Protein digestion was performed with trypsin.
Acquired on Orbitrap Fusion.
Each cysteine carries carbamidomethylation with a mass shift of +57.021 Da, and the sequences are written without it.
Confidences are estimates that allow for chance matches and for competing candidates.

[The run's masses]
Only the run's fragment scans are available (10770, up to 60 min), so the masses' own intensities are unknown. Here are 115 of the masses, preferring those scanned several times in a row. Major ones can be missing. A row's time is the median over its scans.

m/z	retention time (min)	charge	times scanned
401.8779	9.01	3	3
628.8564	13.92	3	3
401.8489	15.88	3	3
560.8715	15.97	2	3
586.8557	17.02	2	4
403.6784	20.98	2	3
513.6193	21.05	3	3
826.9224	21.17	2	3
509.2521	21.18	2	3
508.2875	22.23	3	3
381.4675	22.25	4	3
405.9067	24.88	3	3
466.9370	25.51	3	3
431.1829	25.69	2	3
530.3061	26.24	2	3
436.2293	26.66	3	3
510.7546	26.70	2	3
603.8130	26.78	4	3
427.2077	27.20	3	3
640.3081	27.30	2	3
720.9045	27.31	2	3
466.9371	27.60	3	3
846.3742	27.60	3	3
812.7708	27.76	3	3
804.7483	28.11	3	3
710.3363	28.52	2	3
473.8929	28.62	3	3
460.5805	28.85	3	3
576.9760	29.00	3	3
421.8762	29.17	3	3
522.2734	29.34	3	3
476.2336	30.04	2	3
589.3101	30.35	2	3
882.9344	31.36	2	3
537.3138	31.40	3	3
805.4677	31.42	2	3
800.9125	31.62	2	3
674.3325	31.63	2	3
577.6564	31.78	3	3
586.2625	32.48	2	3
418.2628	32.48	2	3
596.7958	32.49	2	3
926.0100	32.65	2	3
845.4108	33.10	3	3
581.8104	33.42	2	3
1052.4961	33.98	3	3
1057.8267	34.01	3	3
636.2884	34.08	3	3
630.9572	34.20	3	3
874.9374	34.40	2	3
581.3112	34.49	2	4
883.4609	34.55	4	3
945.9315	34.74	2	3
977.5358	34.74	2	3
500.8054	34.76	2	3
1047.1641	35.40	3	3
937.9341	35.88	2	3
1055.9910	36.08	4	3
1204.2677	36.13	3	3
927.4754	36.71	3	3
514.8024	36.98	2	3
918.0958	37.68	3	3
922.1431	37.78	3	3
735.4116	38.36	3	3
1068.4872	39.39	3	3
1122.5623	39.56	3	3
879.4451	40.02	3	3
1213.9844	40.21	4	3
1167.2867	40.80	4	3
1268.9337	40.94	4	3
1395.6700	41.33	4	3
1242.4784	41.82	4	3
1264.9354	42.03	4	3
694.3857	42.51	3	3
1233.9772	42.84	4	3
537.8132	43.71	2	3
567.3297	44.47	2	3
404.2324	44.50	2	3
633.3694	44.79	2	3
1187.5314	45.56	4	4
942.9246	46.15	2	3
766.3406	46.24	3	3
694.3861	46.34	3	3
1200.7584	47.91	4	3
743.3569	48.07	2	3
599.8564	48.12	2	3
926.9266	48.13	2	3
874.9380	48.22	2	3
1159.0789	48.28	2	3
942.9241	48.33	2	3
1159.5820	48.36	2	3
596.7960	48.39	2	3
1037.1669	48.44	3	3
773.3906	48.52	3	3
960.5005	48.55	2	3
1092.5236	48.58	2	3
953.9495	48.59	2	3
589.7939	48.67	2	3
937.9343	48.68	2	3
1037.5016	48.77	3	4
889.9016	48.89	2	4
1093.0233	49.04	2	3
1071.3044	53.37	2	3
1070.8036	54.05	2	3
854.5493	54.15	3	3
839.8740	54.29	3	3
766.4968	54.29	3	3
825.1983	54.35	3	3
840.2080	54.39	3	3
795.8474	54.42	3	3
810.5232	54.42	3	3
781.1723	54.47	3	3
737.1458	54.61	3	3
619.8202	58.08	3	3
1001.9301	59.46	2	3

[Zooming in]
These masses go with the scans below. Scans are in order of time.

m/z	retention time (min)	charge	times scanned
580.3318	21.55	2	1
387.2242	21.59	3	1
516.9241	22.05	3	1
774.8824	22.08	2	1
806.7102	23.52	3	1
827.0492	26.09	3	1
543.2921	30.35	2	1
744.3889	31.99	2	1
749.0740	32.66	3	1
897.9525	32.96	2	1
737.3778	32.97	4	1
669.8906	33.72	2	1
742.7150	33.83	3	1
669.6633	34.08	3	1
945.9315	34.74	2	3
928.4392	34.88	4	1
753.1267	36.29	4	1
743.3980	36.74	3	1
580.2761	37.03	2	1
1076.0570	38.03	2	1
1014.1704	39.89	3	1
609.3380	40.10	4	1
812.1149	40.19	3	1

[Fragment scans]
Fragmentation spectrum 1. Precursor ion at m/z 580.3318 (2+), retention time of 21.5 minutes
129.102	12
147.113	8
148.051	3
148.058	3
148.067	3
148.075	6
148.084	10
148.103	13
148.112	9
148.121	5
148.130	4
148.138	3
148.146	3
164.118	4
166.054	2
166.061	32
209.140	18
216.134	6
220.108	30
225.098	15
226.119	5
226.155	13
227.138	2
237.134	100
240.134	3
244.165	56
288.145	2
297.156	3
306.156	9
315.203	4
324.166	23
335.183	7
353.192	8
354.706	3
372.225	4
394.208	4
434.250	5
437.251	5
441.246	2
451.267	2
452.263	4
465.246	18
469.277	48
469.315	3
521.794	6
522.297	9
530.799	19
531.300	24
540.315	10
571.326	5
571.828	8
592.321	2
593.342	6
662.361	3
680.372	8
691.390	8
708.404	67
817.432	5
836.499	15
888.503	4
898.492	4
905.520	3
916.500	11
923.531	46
Peak annotations:
237.134  b2
708.404  y8
244.165  y2
469.277  y5
923.531  y10
531.300  b5-H2O
324.166  b3
530.799  y11++
209.140  a2
465.246  int PAAPGA
836.499  y9
225.098  int HS
226.155  y2-H2O
129.102  y1-H2O
916.500  b10
540.315  y6
306.156  b3-H2O
691.390  b7
353.192  int HSK
147.113  y1
335.183  int HSK-H2O
216.134  int SK
521.794  y11-H2O++
226.119  int APG
571.326  precursor-H2O++
434.250  b4-H2O
315.203  y3
888.503  a10
898.492  b10-H2O
452.263  b4
372.225  y4
394.208  int PAAPG
297.156  int AAPG
354.706  y8++
240.134  int PAA
905.520  y10-H2O
227.138  y2-NH3
Candidate: VHSKPAAPGAPK, 0.99

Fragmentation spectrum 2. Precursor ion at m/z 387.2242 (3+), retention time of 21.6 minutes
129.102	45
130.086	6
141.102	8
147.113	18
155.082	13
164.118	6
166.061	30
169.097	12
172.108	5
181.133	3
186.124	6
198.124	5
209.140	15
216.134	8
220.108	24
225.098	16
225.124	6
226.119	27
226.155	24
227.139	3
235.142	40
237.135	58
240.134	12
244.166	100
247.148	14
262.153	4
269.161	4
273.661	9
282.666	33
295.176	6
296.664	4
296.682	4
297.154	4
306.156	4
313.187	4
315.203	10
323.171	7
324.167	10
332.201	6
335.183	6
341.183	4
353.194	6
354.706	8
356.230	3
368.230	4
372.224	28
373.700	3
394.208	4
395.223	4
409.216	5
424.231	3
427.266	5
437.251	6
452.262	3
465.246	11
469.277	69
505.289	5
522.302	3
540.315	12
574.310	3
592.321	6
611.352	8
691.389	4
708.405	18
Same neutral mass as scan 1, at another charge and at about the same time. The peaks in common include scan 1's y1, y2, y3, y4, y5, y6, y8 and y8++.
Peak annotations:
244.166  y2
469.277  y5
237.135  b2
129.102  y1-H2O
235.142  y5++
372.224  y4
226.119  int APG
226.155  y2-H2O
708.405  y8
147.113  y1
225.098  int HS
209.140  a2
155.082  int PG
240.134  int PAA
169.097  int PA
540.315  y6
465.246  int PAAPGA
324.167  b3
315.203  y3
216.134  int SK
611.352  y7
141.102  int PA-CO
354.706  y8++
323.171  int PGAP
353.194  int HSK
295.176  int SKP-H2O
130.086  y1-NH3
335.183  int HSK-H2O
198.124  int SK-H2O
313.187  int SKP
368.230  int KPAA
306.156  b3-H2O
691.389  b7
297.154  int AAPG
394.208  int PAAPG
452.262  b4
227.139  y2-NH3
Candidate: VHSKPAAPGAPK, 0.99

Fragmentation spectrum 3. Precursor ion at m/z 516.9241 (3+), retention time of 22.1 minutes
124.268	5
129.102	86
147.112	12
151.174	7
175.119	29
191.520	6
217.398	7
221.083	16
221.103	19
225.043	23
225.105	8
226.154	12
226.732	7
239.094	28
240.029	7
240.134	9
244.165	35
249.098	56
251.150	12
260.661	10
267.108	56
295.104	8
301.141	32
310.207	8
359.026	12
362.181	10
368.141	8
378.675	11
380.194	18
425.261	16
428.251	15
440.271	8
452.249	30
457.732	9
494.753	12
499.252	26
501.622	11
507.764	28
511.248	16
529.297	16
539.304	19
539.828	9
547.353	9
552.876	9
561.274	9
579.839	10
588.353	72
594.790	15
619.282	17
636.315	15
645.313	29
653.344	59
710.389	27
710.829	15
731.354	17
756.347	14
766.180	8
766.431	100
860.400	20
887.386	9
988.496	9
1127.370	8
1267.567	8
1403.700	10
Peak annotations:
129.102  y1-H2O
244.165  y2
645.313  y12++
860.400  y8
731.354  y7
529.297  y5
511.248  precursor-NH3+++
636.315  y12-H2O++
594.790  y11++
428.251  y4
710.829  y13++
147.112  y1
494.753  y9++
226.154  y2-H2O
561.274  b5
988.496  y9
Candidate: KMTAEKESDTPSPK, 0.99

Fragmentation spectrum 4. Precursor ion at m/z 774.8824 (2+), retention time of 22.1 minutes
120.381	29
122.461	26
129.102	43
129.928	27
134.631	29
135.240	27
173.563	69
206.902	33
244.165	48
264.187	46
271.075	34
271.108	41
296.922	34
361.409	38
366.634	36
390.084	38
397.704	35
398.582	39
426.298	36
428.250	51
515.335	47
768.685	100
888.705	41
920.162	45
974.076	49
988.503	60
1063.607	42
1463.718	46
The same neutral mass as scan 3, in a different charge state and at about the same time. The peaks in common include that scan's y2, y4 and y9.
Peak annotations:
988.503  y9
428.250  y4
244.165  y2
129.102  y1-H2O
Candidate: KMTAEKESDTPSPK, 0.60

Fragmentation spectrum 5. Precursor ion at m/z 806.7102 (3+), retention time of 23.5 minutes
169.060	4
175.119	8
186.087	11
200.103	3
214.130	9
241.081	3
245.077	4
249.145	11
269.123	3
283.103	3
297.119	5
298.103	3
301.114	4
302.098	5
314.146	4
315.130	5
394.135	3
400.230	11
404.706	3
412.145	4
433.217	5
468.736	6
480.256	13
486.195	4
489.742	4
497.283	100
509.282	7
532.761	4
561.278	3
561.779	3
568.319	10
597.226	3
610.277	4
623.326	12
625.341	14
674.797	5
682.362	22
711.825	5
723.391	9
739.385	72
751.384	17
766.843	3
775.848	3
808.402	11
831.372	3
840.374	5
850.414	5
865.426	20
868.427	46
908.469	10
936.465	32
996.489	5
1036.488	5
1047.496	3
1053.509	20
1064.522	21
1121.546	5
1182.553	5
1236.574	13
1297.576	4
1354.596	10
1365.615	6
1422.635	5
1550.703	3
Peak annotations:
497.283  y4
739.385  y8
868.427  y9
936.465  b10
682.362  y7
1064.522  b11
1053.509  y11
865.426  b9
751.384  b7
625.341  y6
1236.574  b13
480.256  y4-NH3
623.326  b6
808.402  b8
400.230  y3
186.087  int QG
249.145  y4++
568.319  y5
908.469  a10
1354.596  y14
214.130  b2
723.391  a7
175.119  y1
509.282  b5
1365.615  b14
468.736  b10++
996.489  y10
433.217  b9++
315.130  int EGQ
1182.553  y12
1422.635  b15
297.119  int EGQ-H2O
1121.546  b12
711.825  b15++
850.414  y9-H2O
1036.488  y11-NH3
840.374  b17++
302.098  int GDE
674.797  b14-NH3++
245.077  int DE
489.742  y10-H2O++
314.146  int QGGA
532.761  b11++
610.277  b13-NH3++
1297.576  y13
301.114  int QGD
561.779  b12++ isotope
200.103  int AQ
561.278  b12++
775.848  b16++
404.706  b8++
1550.703  b16
1047.496  b11-NH3
831.372  b17-H2O++
766.843  b16-H2O++
Candidate: RGPPTNQGGAQGDEGQEGGGAPPQR, 0.99

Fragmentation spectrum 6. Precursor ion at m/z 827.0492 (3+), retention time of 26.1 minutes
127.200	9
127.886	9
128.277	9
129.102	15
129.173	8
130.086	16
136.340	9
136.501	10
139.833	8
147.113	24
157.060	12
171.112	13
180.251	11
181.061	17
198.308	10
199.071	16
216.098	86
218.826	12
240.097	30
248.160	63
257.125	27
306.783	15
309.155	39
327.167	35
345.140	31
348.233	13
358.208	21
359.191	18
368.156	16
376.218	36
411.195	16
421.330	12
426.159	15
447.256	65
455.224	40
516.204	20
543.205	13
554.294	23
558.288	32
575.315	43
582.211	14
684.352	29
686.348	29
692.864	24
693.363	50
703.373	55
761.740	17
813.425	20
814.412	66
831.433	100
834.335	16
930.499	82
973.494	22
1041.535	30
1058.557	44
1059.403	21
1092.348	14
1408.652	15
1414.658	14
Peak annotations:
831.433  y7
216.098  b2
930.499  y8
814.412  y7-NH3
447.256  y4
248.160  y2
703.373  y6
693.363  y12++ isotope
1058.557  y9
575.315  y5
455.224  int PTQQ
309.155  int PTQ-H2O
376.218  y3
327.167  int PTQ
558.288  y5-NH3
345.140  b3
1041.535  y9-NH3
686.348  y6-NH3
684.352  y12-NH3++
257.125  int QQ
147.113  y1
692.864  y12++
554.294  int PTQQV
358.208  y3-H2O
813.425  y7-H2O
516.204  b5
359.191  y3-NH3
199.071  b2-NH3
130.086  y1-NH3
129.102  y1-H2O
Candidate: SQENGTSESSSPTQQVQQQAQTK isolated at M+1, 0.99

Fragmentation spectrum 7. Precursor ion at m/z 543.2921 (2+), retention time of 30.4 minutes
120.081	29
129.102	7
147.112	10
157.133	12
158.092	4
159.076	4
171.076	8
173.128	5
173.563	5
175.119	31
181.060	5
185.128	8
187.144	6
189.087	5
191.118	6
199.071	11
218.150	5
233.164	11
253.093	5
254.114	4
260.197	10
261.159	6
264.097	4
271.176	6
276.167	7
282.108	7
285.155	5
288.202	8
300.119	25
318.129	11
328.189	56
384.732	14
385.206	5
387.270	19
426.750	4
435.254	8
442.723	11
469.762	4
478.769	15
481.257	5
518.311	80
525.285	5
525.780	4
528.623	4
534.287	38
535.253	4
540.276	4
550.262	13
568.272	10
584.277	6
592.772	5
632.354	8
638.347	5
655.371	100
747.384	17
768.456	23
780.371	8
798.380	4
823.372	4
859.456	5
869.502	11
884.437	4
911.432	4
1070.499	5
Peak annotations:
655.371  y5
518.311  y4
328.189  y5++
534.287  precursor-H2O++
175.119  y1
300.119  b3-H2O
768.456  y6
387.270  y3
478.769  y8++
384.732  y6++
550.262  b5-H2O
318.129  b3
869.502  y7
199.071  b2-H2O
568.272  b5
435.254  y7++
288.202  y2
780.371  b7-H2O
271.176  y2-NH3
189.087  a2
638.347  y5-NH3
481.257  int LHMV
540.276  a5
798.380  b7
469.762  y8-H2O++
158.092  y1-NH3
Candidate: ESTLHMVLR, 0.99

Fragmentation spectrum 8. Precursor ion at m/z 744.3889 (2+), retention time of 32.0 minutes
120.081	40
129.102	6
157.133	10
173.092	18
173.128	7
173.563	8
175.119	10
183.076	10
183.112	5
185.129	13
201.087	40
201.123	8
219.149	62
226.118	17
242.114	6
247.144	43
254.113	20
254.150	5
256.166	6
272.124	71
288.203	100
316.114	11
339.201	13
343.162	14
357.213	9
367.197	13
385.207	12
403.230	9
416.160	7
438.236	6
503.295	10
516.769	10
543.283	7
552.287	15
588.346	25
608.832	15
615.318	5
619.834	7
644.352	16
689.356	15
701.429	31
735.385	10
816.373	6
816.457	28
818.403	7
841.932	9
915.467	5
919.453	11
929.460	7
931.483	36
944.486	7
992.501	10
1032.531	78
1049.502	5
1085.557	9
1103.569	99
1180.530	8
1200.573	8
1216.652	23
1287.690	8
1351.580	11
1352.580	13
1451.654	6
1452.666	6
Peak annotations:
288.203  y2
1103.569  y10
1032.531  y9
272.124  b3
201.087  b2
931.483  y8
701.429  y6
816.457  y7
588.346  y5
1216.652  y11
254.113  b3-H2O
173.092  a2
644.352  y12++
552.287  y10++
608.832  y11++
367.197  b4-H2O
185.129  int AL
385.207  b4
175.119  y1
735.385  precursor-H2O++
157.133  int AL-CO
183.076  b2-H2O
516.769  y9++
1085.557  b11
403.230  y3
357.213  a4
1200.573  b12
1287.690  y12
543.283  b11++
256.166  int AAL
438.236  b5-H2O
Candidate: EAALATDDLGKDLR, 0.99

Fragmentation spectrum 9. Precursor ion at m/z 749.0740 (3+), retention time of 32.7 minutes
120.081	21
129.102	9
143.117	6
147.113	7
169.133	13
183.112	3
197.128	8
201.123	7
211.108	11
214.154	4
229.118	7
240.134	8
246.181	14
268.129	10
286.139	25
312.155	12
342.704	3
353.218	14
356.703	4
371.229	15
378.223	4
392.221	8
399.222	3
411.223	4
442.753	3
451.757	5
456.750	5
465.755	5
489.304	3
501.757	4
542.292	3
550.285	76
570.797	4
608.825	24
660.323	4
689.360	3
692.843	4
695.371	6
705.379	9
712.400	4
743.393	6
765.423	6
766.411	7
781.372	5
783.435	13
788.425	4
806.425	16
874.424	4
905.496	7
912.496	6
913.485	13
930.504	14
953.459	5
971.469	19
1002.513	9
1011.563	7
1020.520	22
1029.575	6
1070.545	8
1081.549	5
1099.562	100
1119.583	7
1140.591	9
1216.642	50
Peak annotations:
1216.642  y11
608.825  y11++
1020.520  y9
120.081  imm. F
806.425  y7
371.229  int LKE
353.218  b3-NH3
246.181  y2
930.504  b8
169.133  int VP-CO
783.435  b7
913.485  b8-NH3
312.155  int PVD
1002.513  y9-H2O
705.379  y6
129.102  y1-H2O
197.128  int VP
392.221  b7++
147.113  y1
1011.563  b9-H2O
201.123  int VT
766.411  b7-NH3
1119.583  y10
905.496  y8
1029.575  b9
765.423  b7-H2O
912.496  b8-H2O
695.371  b6-NH3
743.393  precursor-NH3+++
465.755  b8++
456.750  b8-H2O++
411.223  int VPVD
214.154  a2
501.757  y9-H2O++
712.400  b6
356.703  b6++
489.304  y4
183.112  int VT-H2O
Candidate: QLKENVAFVPVDVTSEKDVK, 0.99

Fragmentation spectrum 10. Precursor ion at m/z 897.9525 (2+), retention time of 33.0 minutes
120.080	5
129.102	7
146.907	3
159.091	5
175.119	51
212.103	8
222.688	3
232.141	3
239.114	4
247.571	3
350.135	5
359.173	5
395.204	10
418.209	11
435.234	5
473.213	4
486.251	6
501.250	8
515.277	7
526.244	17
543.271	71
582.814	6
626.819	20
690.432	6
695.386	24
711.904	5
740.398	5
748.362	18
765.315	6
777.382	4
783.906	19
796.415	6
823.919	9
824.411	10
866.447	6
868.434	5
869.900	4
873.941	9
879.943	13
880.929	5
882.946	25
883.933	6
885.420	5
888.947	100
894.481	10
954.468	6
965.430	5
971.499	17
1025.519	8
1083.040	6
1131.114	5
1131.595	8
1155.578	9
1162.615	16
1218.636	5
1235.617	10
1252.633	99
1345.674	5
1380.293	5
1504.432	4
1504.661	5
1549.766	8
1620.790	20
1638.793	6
Peak annotations:
888.947  precursor-H2O++
1252.633  y11
543.271  b5
175.119  y1
1620.790  b15
626.819  y11++
783.906  y14++
526.244  b5-NH3
971.499  y8
824.411  b8
1235.617  y11-NH3
823.919  y15-NH3++
1155.578  y10
1549.766  y14-NH3
501.250  b10-NH3++
1131.595  b11
515.277  a5
954.468  y8-NH3
486.251  y8++
796.415  a8
740.398  y13++
1218.636  b12
159.091  imm. W
777.382  y6
473.213  y3-NH3
Candidate: MPSARPPSPPLSSWER, 0.99

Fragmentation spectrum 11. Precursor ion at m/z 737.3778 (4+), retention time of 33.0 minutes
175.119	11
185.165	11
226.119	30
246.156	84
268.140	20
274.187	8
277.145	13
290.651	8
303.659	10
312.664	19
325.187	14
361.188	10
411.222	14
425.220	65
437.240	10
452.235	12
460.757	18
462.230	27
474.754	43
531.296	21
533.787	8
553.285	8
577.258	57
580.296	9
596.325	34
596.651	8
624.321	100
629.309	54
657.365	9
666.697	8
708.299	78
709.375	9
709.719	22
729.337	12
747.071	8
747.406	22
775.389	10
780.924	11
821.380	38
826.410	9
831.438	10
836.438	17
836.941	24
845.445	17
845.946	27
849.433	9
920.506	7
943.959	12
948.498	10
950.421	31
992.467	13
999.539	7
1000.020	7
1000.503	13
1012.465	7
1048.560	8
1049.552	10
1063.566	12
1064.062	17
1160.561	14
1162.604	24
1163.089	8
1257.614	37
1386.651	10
Peak annotations:
624.321  b6
246.156  y2
708.299  y6
425.220  b8++
577.258  y5
629.309  y11++
474.754  b9++
821.380  y7
1257.614  y11
596.325  a6
950.421  y8
226.119  int PQ
462.230  y4
845.946  b15++ isotope
836.941  b15-H2O++ isotope
531.296  b10++
268.140  b5-H2O++
312.664  b6++
1064.062  b19++ isotope
836.438  b15-H2O++
845.445  b15++
325.187  int PQV
1160.561  y10
277.145  b5++
1063.566  b19++
452.235  b4
780.924  b14++
175.119  y1
948.498  b9
1386.651  y12
437.240  int EPPL
303.659  b6-H2O++
709.375  b19+++
849.433  b8
826.410  y14++
747.071  b20+++
553.285  b5
920.506  a9
Candidate: RASHTAPQVLFSHKEPPLELMDTDAR, 0.99

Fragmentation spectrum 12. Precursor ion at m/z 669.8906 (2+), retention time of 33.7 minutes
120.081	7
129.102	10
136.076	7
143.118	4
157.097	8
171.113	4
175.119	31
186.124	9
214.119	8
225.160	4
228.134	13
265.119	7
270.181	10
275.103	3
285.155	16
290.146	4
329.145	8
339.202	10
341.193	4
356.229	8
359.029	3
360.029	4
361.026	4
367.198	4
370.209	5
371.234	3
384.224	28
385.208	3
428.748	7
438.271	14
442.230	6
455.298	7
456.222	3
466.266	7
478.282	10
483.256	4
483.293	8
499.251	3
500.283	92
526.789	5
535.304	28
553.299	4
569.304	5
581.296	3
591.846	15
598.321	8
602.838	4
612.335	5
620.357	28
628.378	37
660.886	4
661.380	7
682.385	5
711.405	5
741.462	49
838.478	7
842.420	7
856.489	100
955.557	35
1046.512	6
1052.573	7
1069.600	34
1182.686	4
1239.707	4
Peak annotations:
856.489  y7
500.283  y4
741.462  y6
628.378  y5
955.557  y8
1069.600  y9
175.119  y1
384.224  b4
620.357  y11++
535.304  y9++
285.155  int GLN
591.846  y10++
228.134  int LN
478.282  y8++
129.102  a2
270.181  b3
186.124  int NV-CO
483.293  b5
598.321  b6
329.145  int NVD
356.229  a4
214.119  int NV
157.097  b2
1052.573  y9-NH3
428.748  y7++
455.298  a5
661.380  precursor-NH3++
466.266  b5-NH3
838.478  y7-H2O
442.230  int LNVD
526.789  y9-NH3++
711.405  b7
1239.707  y11
367.198  b4-NH3
1182.686  y10
143.118  int GL-CO
483.256  y4-NH3
290.146  y2
660.886  precursor-H2O++
171.113  int GL
581.296  b6-NH3
371.234  y6++
Candidate: VGLNVDLKPIDR, 0.99

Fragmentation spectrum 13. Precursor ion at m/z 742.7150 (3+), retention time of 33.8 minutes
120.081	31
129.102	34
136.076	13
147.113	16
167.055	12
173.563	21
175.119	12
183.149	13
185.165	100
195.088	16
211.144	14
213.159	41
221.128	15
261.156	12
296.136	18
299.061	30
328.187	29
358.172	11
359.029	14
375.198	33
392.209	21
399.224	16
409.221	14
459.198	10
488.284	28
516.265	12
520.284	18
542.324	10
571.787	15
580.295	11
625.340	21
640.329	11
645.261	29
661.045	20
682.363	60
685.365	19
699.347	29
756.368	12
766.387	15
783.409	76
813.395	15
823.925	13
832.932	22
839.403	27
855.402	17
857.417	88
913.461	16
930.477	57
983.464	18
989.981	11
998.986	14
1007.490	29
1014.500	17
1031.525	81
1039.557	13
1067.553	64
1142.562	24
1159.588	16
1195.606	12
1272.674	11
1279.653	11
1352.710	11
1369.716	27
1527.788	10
Peak annotations:
185.165  a2
857.417  b8
1031.525  y9
783.409  y7
1067.553  b10
682.363  y6
930.477  y8
213.159  b2
129.102  y1-H2O
375.198  y3
120.081  imm. F
699.347  b6
328.187  b3
1007.490  y18++
488.284  y4
1369.716  y12
839.403  b8-H2O
1142.562  y10-NH3
832.932  y15++
625.340  y5
392.209  y7++
685.365  y12++
296.136  int HGT
1014.500  y9-NH3
1159.588  y10
399.224  b4
913.461  y8-NH3
147.113  y1
195.088  int HG
571.787  y10-NH3++
766.387  y7-NH3
211.144  int PL
998.986  y18-NH3++
409.221  int TGHL
136.076  imm. Y
823.925  y15-H2O++
1039.557  a10
183.149  int PL-CO
1195.606  b11
756.368  b7
516.265  y9++
261.156  y2
358.172  y3-NH3
580.295  y10++
1272.674  y11
1352.710  y12-NH3
1527.788  y14
459.198  int YHGT
Candidate: LVDAYHGTPLQTFTGHLNNK, 0.99

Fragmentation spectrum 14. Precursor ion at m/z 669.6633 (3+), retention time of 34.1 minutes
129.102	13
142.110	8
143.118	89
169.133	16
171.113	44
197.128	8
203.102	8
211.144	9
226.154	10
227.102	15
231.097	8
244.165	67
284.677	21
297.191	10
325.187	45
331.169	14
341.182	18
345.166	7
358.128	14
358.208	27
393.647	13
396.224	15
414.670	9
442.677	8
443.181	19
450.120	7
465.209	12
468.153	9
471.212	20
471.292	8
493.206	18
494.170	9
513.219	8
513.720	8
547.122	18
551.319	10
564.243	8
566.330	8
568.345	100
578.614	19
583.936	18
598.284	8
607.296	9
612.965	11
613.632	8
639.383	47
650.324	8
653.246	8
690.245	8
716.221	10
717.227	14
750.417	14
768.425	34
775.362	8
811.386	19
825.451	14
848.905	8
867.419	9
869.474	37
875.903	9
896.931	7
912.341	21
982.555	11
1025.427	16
Peak annotations:
568.345  y5
143.118  a2
244.165  y2
639.383  y6
325.187  int PLN
171.113  b2
869.474  y8
768.425  y7
358.208  y3
912.341  b8
284.677  y5++
341.182  y3-NH3
1025.427  b9
169.133  int PV-CO
396.224  int APLN
750.417  y7-H2O
129.102  y1-H2O
982.555  y9
612.965  y16+++
226.154  y2-H2O
551.319  y5-NH3
716.221  b6
211.144  int PL
197.128  int PV
203.102  int TE-CO
513.720  b9++ isotope
231.097  int TE
471.292  y4
513.219  b9++
450.120  b4
Candidate: VAPEEHPVLLTEAPLNPK, carrying an iron(III) ion in place of three protons (+52.911 Da) at an undetermined site, 0.90

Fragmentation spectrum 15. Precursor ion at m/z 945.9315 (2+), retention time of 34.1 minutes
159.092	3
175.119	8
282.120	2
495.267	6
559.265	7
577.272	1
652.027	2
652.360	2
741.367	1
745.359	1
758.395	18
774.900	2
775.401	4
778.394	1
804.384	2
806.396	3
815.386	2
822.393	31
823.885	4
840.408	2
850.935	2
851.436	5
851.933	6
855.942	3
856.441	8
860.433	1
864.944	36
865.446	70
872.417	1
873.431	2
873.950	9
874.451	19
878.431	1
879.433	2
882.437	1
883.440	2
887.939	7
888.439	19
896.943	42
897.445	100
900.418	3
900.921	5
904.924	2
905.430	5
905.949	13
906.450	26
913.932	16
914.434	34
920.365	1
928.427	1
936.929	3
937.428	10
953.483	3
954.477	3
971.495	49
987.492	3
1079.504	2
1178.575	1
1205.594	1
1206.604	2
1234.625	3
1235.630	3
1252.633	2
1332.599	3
Against scan 10, the neutral mass is about 95.96 Da heavier. The peaks in common include that scan's y1 and y8. Moved by the same mass: that scan's b8 to 920.365.
Peak annotations:
971.495  y8
896.943  precursor-H3PO4++
914.434  precursor-CH4SO++ isotope
822.393  b8-H3PO4
913.932  precursor-CH4SO++
175.119  y1
559.265  b5
495.267  b5-CH4SO
823.885  y14++
936.929  precursor-H2O++
1235.630  y11-H3PO4 isotope
1234.625  y11-H3PO4
1332.599  y11
159.092  imm. W
953.483  y8-H2O
774.900  y14-H3PO4++
577.272  y4
745.359  b14-H3PO4++
920.365  b8
872.417  y15++
Candidate: M[Oxidation]PSARPPS[Phospho]PPLSSWER, 0.98

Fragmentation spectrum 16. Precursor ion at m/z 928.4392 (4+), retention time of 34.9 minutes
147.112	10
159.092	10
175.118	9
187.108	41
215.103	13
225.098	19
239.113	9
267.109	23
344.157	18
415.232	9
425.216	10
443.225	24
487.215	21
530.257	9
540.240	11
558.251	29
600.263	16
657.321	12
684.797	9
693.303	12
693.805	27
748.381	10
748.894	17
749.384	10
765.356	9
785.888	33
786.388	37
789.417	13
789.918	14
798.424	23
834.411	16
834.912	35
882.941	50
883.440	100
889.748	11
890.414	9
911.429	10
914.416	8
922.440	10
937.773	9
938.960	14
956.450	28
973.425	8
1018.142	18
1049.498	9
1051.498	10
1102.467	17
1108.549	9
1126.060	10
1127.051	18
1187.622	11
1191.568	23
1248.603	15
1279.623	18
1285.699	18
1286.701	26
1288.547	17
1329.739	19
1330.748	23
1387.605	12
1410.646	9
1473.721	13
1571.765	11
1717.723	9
Peak annotations:
883.440  y16++ isotope
882.941  y16++
187.108  a2
786.388  y14++ isotope
834.912  y15++ isotope
785.888  y14++
558.251  b7
487.215  b6
1018.142  y28+++
834.411  y15++
1248.603  y11
215.103  b2
1473.721  y13
657.321  b8
540.240  b7-H2O
889.748  y24+++
159.092  imm. W
147.112  y1
911.429  y8
530.257  a7
Candidate: DVSGGAAVWGAAGDNHHNVEPPPPQVTHFNMVDASK isolated at M+2, 0.70; alternatively DVSGGAAVWGAAGDNHHN[Deamidated]VEPPPPQVTHFNMVDASK isolated at M+1, 0.15; alternatively DVSGGAAVWGAAGDN[Deamidated]HHNVEPPPPQVTHFNMVDASK isolated at M+1, 0.05
Deamidation and a 13C precursor both add about 1 Da.

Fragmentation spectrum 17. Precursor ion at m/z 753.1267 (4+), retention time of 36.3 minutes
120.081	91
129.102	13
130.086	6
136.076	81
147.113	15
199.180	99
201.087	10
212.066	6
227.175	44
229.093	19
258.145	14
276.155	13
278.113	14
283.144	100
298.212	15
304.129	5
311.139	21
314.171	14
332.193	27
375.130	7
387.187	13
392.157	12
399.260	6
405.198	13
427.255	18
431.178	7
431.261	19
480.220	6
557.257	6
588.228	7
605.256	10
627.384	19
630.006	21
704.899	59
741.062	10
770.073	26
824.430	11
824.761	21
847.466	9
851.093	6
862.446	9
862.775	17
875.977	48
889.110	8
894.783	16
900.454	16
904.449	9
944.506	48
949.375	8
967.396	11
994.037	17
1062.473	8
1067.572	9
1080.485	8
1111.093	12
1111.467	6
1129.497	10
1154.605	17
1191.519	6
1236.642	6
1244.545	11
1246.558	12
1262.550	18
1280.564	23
Peak annotations:
283.144  a2
120.081  imm. F
136.076  imm. Y
704.899  y13++
944.506  y18++
875.977  y17++
332.193  y3
770.073  y22+++
311.139  b2
630.006  y18+++
824.761  y23+++ isotope
229.093  int NN
627.384  y6
431.261  y4
862.775  y24+++ isotope
1154.605  y22++
994.037  y19++
900.454  y25+++
147.113  y1
258.145  y2-NH3
278.113  int YN
129.102  y1-H2O
392.157  int YNN
1111.093  y21++
824.430  y23+++
741.062  y21+++
862.446  y24+++
1067.572  y20++
847.466  y16++
130.086  y1-NH3
Candidate: FYNNYSSFVHGGLDAPNRETLPVVGQK, 0.99

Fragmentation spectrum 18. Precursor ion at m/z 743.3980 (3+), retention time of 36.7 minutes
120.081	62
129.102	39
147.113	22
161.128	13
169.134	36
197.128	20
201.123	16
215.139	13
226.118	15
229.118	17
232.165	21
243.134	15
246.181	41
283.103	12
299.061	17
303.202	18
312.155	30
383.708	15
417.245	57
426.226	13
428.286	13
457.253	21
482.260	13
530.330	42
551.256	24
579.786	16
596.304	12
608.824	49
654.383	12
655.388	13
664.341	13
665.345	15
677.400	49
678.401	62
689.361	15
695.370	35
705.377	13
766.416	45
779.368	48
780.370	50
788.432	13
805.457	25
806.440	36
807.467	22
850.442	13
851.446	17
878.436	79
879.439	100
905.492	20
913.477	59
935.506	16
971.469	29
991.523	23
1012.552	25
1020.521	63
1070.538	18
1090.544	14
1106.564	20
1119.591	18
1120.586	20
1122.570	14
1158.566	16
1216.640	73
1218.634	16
Against scan 9, this peptide measures about 17.03 Da lighter. Recurring here: scan 9's y1, y2, y6, y8, y9, y10, y11 and y11++. Shifted by that mass, divided by the ion's charge: that scan's b6 to 695.370, b7 to 766.416, b7++ to 383.708, b8 to 913.477, b9 to 1012.552.
Peak annotations:
1216.640  y11
1020.521  y9
120.081  imm. F
913.477  b8
608.824  y11++
766.416  b7
246.181  y2
129.102  y1-H2O
695.370  b6
312.155  int PVD
1012.552  b9
147.113  y1
1120.586  y10 isotope
905.492  y8
197.128  a2
1119.591  y10
383.708  b7++
705.377  y6
482.260  b4
596.304  b5
Candidate: [Gln->pyro-Glu]-QLKENVAFVPVDVTSEKDVK, 0.99

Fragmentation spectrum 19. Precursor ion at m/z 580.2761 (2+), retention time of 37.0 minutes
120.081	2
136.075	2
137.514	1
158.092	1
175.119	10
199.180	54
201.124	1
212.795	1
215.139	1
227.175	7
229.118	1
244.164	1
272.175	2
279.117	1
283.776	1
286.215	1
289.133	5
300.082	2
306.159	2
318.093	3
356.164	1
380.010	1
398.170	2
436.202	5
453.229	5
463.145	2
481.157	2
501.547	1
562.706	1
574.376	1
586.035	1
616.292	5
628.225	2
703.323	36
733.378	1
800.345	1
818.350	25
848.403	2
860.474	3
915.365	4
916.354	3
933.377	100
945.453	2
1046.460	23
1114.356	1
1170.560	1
Peak annotations:
933.377  y7
199.180  a2
818.350  y6
1046.460  y8
175.119  y1
227.175  b2
915.365  y7-H2O
916.354  y7-NH3
136.075  imm. Y
120.081  imm. F
800.345  y6-H2O
201.124  int LD-CO
158.092  y1-NH3
229.118  int LD
Candidate: LLDFM[Oxidation]YEGR, 0.99

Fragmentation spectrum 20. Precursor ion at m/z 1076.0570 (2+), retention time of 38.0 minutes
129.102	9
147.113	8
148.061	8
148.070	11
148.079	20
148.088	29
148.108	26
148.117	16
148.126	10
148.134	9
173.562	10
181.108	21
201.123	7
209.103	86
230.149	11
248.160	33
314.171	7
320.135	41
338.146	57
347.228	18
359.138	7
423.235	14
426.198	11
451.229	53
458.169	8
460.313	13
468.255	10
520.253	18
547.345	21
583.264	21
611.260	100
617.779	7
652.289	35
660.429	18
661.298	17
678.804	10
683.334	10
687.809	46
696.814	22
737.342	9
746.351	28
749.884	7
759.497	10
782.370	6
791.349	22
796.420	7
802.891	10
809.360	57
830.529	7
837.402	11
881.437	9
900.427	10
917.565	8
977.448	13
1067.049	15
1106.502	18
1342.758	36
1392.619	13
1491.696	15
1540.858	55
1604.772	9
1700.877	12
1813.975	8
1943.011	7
Peak annotations:
611.260  b5
209.103  b2
338.146  b3
809.360  b7
1540.858  y15
451.229  b4
687.809  b13-H2O++
320.135  b3-H2O
1342.758  y13
652.289  b12-H2O++
248.160  y2
746.351  b14++
791.349  b7-H2O
696.814  b13++
547.345  y5
583.264  a5
181.108  a2
660.429  y6
347.228  y3
1106.502  b10
661.298  b12++
1491.696  b14
1067.049  precursor-H2O++
423.235  a4
1392.619  b13
460.313  y4
977.448  b9
1700.877  y16
837.402  b16-H2O++
426.198  int PAEQ
230.149  y2-H2O
802.891  b15++
759.497  y7
737.342  b14-H2O++
129.102  y1-H2O
1604.772  b15
917.565  y9
147.113  y1
1813.975  y17
617.779  b11++
201.123  int LS
1943.011  y18
314.171  int AEL
830.529  y8
359.138  int CPT
Candidate: HAELCPTPAEQSAVLSLVTK, 0.99

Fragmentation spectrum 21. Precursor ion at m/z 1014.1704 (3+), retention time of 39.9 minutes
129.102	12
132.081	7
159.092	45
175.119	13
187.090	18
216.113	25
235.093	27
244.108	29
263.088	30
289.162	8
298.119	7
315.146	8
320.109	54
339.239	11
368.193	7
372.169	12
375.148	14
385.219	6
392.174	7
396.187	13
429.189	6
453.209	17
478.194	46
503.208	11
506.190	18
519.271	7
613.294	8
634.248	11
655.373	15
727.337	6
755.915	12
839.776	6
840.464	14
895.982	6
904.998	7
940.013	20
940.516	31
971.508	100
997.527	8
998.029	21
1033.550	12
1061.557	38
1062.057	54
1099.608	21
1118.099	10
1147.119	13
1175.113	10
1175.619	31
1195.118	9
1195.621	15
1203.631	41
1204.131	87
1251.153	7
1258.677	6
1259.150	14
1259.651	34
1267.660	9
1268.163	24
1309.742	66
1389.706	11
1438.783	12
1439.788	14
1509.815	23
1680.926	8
Peak annotations:
1204.131  y24++
320.109  b3
1062.057  y20++
478.194  a4
159.092  imm. W
1259.651  y25-NH3++
940.516  y17++
1175.619  y23++
263.088  b2
244.108  int GW
235.093  a2
216.113  int GW-CO
1268.163  y25++
998.029  y18++
506.190  b4
1195.621  y24-NH3++
375.148  int MGW
1439.788  y12
1259.150  y25-H2O++
1147.119  y22++
175.119  y1
755.915  y13++
372.169  int GWQ
1033.550  y19++
634.248  b5
1389.706  y27++
503.208  int MGWQ
339.239  int PIK
1195.118  y24-H2O++
1680.926  y15
315.146  int WQ
904.998  y16++
895.982  y16-H2O++
429.189  int GWQG
Candidate: MMGWQGGGLGADAQGIAEPIKPNLQMVDR, 0.90

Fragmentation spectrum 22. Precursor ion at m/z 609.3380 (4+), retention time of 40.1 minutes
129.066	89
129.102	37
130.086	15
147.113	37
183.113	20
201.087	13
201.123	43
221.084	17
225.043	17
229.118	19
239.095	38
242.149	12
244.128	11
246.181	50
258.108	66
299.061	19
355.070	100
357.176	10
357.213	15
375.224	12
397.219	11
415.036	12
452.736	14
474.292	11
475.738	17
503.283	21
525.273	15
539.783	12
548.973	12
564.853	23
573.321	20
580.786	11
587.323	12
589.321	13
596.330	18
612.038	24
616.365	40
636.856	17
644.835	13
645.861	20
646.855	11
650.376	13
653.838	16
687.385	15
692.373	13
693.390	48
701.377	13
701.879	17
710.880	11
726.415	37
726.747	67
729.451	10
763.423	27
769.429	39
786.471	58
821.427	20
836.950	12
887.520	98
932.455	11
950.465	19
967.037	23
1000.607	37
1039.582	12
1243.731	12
Peak annotations:
887.520  y8
129.066  b2
726.747  y19+++ isotope
258.108  b3
786.471  y7
246.181  y2
693.390  y18+++
201.123  int EV-CO
616.365  y5
769.429  y20+++
726.415  y19+++
1000.607  y9
129.102  y1-H2O
147.113  y1
612.038  y16+++
564.853  y10++
503.283  y4
229.118  int EV
357.213  y3-H2O
130.086  y1-NH3
201.087  int AE
650.376  y17+++
242.149  int LQ
1039.582  y18++
375.224  y3
1243.731  y11
244.128  int DK
357.176  b4
729.451  y6
Candidate: GAEVEDLRAHIDKLTGILQEVK, 0.99

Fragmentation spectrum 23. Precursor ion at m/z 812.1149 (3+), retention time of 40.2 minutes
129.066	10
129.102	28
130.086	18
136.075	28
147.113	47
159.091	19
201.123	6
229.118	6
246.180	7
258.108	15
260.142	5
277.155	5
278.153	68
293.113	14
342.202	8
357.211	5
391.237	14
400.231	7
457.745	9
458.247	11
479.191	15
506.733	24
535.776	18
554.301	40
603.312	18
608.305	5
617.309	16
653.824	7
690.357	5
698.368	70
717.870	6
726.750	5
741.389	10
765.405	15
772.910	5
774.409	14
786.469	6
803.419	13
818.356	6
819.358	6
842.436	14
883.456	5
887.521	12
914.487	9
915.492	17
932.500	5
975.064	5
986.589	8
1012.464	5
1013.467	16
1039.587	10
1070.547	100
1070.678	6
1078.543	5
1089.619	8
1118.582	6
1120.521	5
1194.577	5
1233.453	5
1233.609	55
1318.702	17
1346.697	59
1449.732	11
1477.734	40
The same neutral mass as scan 22, at another charge and at about the same time. Recurring here: that scan's b2, b3, y1, y2, y7, y8 and y18++.
Peak annotations:
147.113  y1
129.102  y1-H2O
130.086  y1-NH3
765.405  b14-H2O++
258.108  b3
774.409  b14++
887.521  y8
1039.587  y18++
129.066  b2
246.180  y2
653.824  b12++
717.870  b13++
786.469  y7
357.211  y3-H2O
975.064  y17++
Candidate: GAEVEDLRAHIDKLTGILQEVK, 0.99

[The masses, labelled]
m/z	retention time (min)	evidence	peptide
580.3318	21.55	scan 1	VHSKPAAPGAPK
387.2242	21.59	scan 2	VHSKPAAPGAPK
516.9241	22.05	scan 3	KMTAEKESDTPSPK
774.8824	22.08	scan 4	KMTAEKESDTPSPK (uncertain)
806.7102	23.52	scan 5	RGPPTNQGGAQGDEGQEGGGAPPQR
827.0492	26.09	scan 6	SQENGTSESSSPTQQVQQQAQTK isolated at M+1
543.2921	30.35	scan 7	ESTLHMVLR
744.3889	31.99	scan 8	EAALATDDLGKDLR
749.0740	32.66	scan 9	QLKENVAFVPVDVTSEKDVK
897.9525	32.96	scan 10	MPSARPPSPPLSSWER
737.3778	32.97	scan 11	RASHTAPQVLFSHKEPPLELMDTDAR
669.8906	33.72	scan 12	VGLNVDLKPIDR
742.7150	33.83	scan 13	LVDAYHGTPLQTFTGHLNNK
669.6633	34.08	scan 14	VAPEEHPVLLTEAPLNPK + an iron(III) ion in place of three protons (+52.911 Da) (site open)
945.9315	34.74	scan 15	M[Oxidation]PSARPPS[Phospho]PPLSSWER
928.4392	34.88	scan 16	DVSGGAAVWGAAGDNHHNVEPPPPQVTHFNMVDASK isolated at M+2 (uncertain)
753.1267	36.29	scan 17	FYNNYSSFVHGGLDAPNRETLPVVGQK
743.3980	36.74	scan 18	[Gln->pyro-Glu]-QLKENVAFVPVDVTSEKDVK
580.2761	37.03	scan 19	LLDFM[Oxidation]YEGR
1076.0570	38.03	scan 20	HAELCPTPAEQSAVLSLVTK
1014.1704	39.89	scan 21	MMGWQGGGLGADAQGIAEPIKPNLQMVDR
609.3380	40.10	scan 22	GAEVEDLRAHIDKLTGILQEVK
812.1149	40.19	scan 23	GAEVEDLRAHIDKLTGILQEVK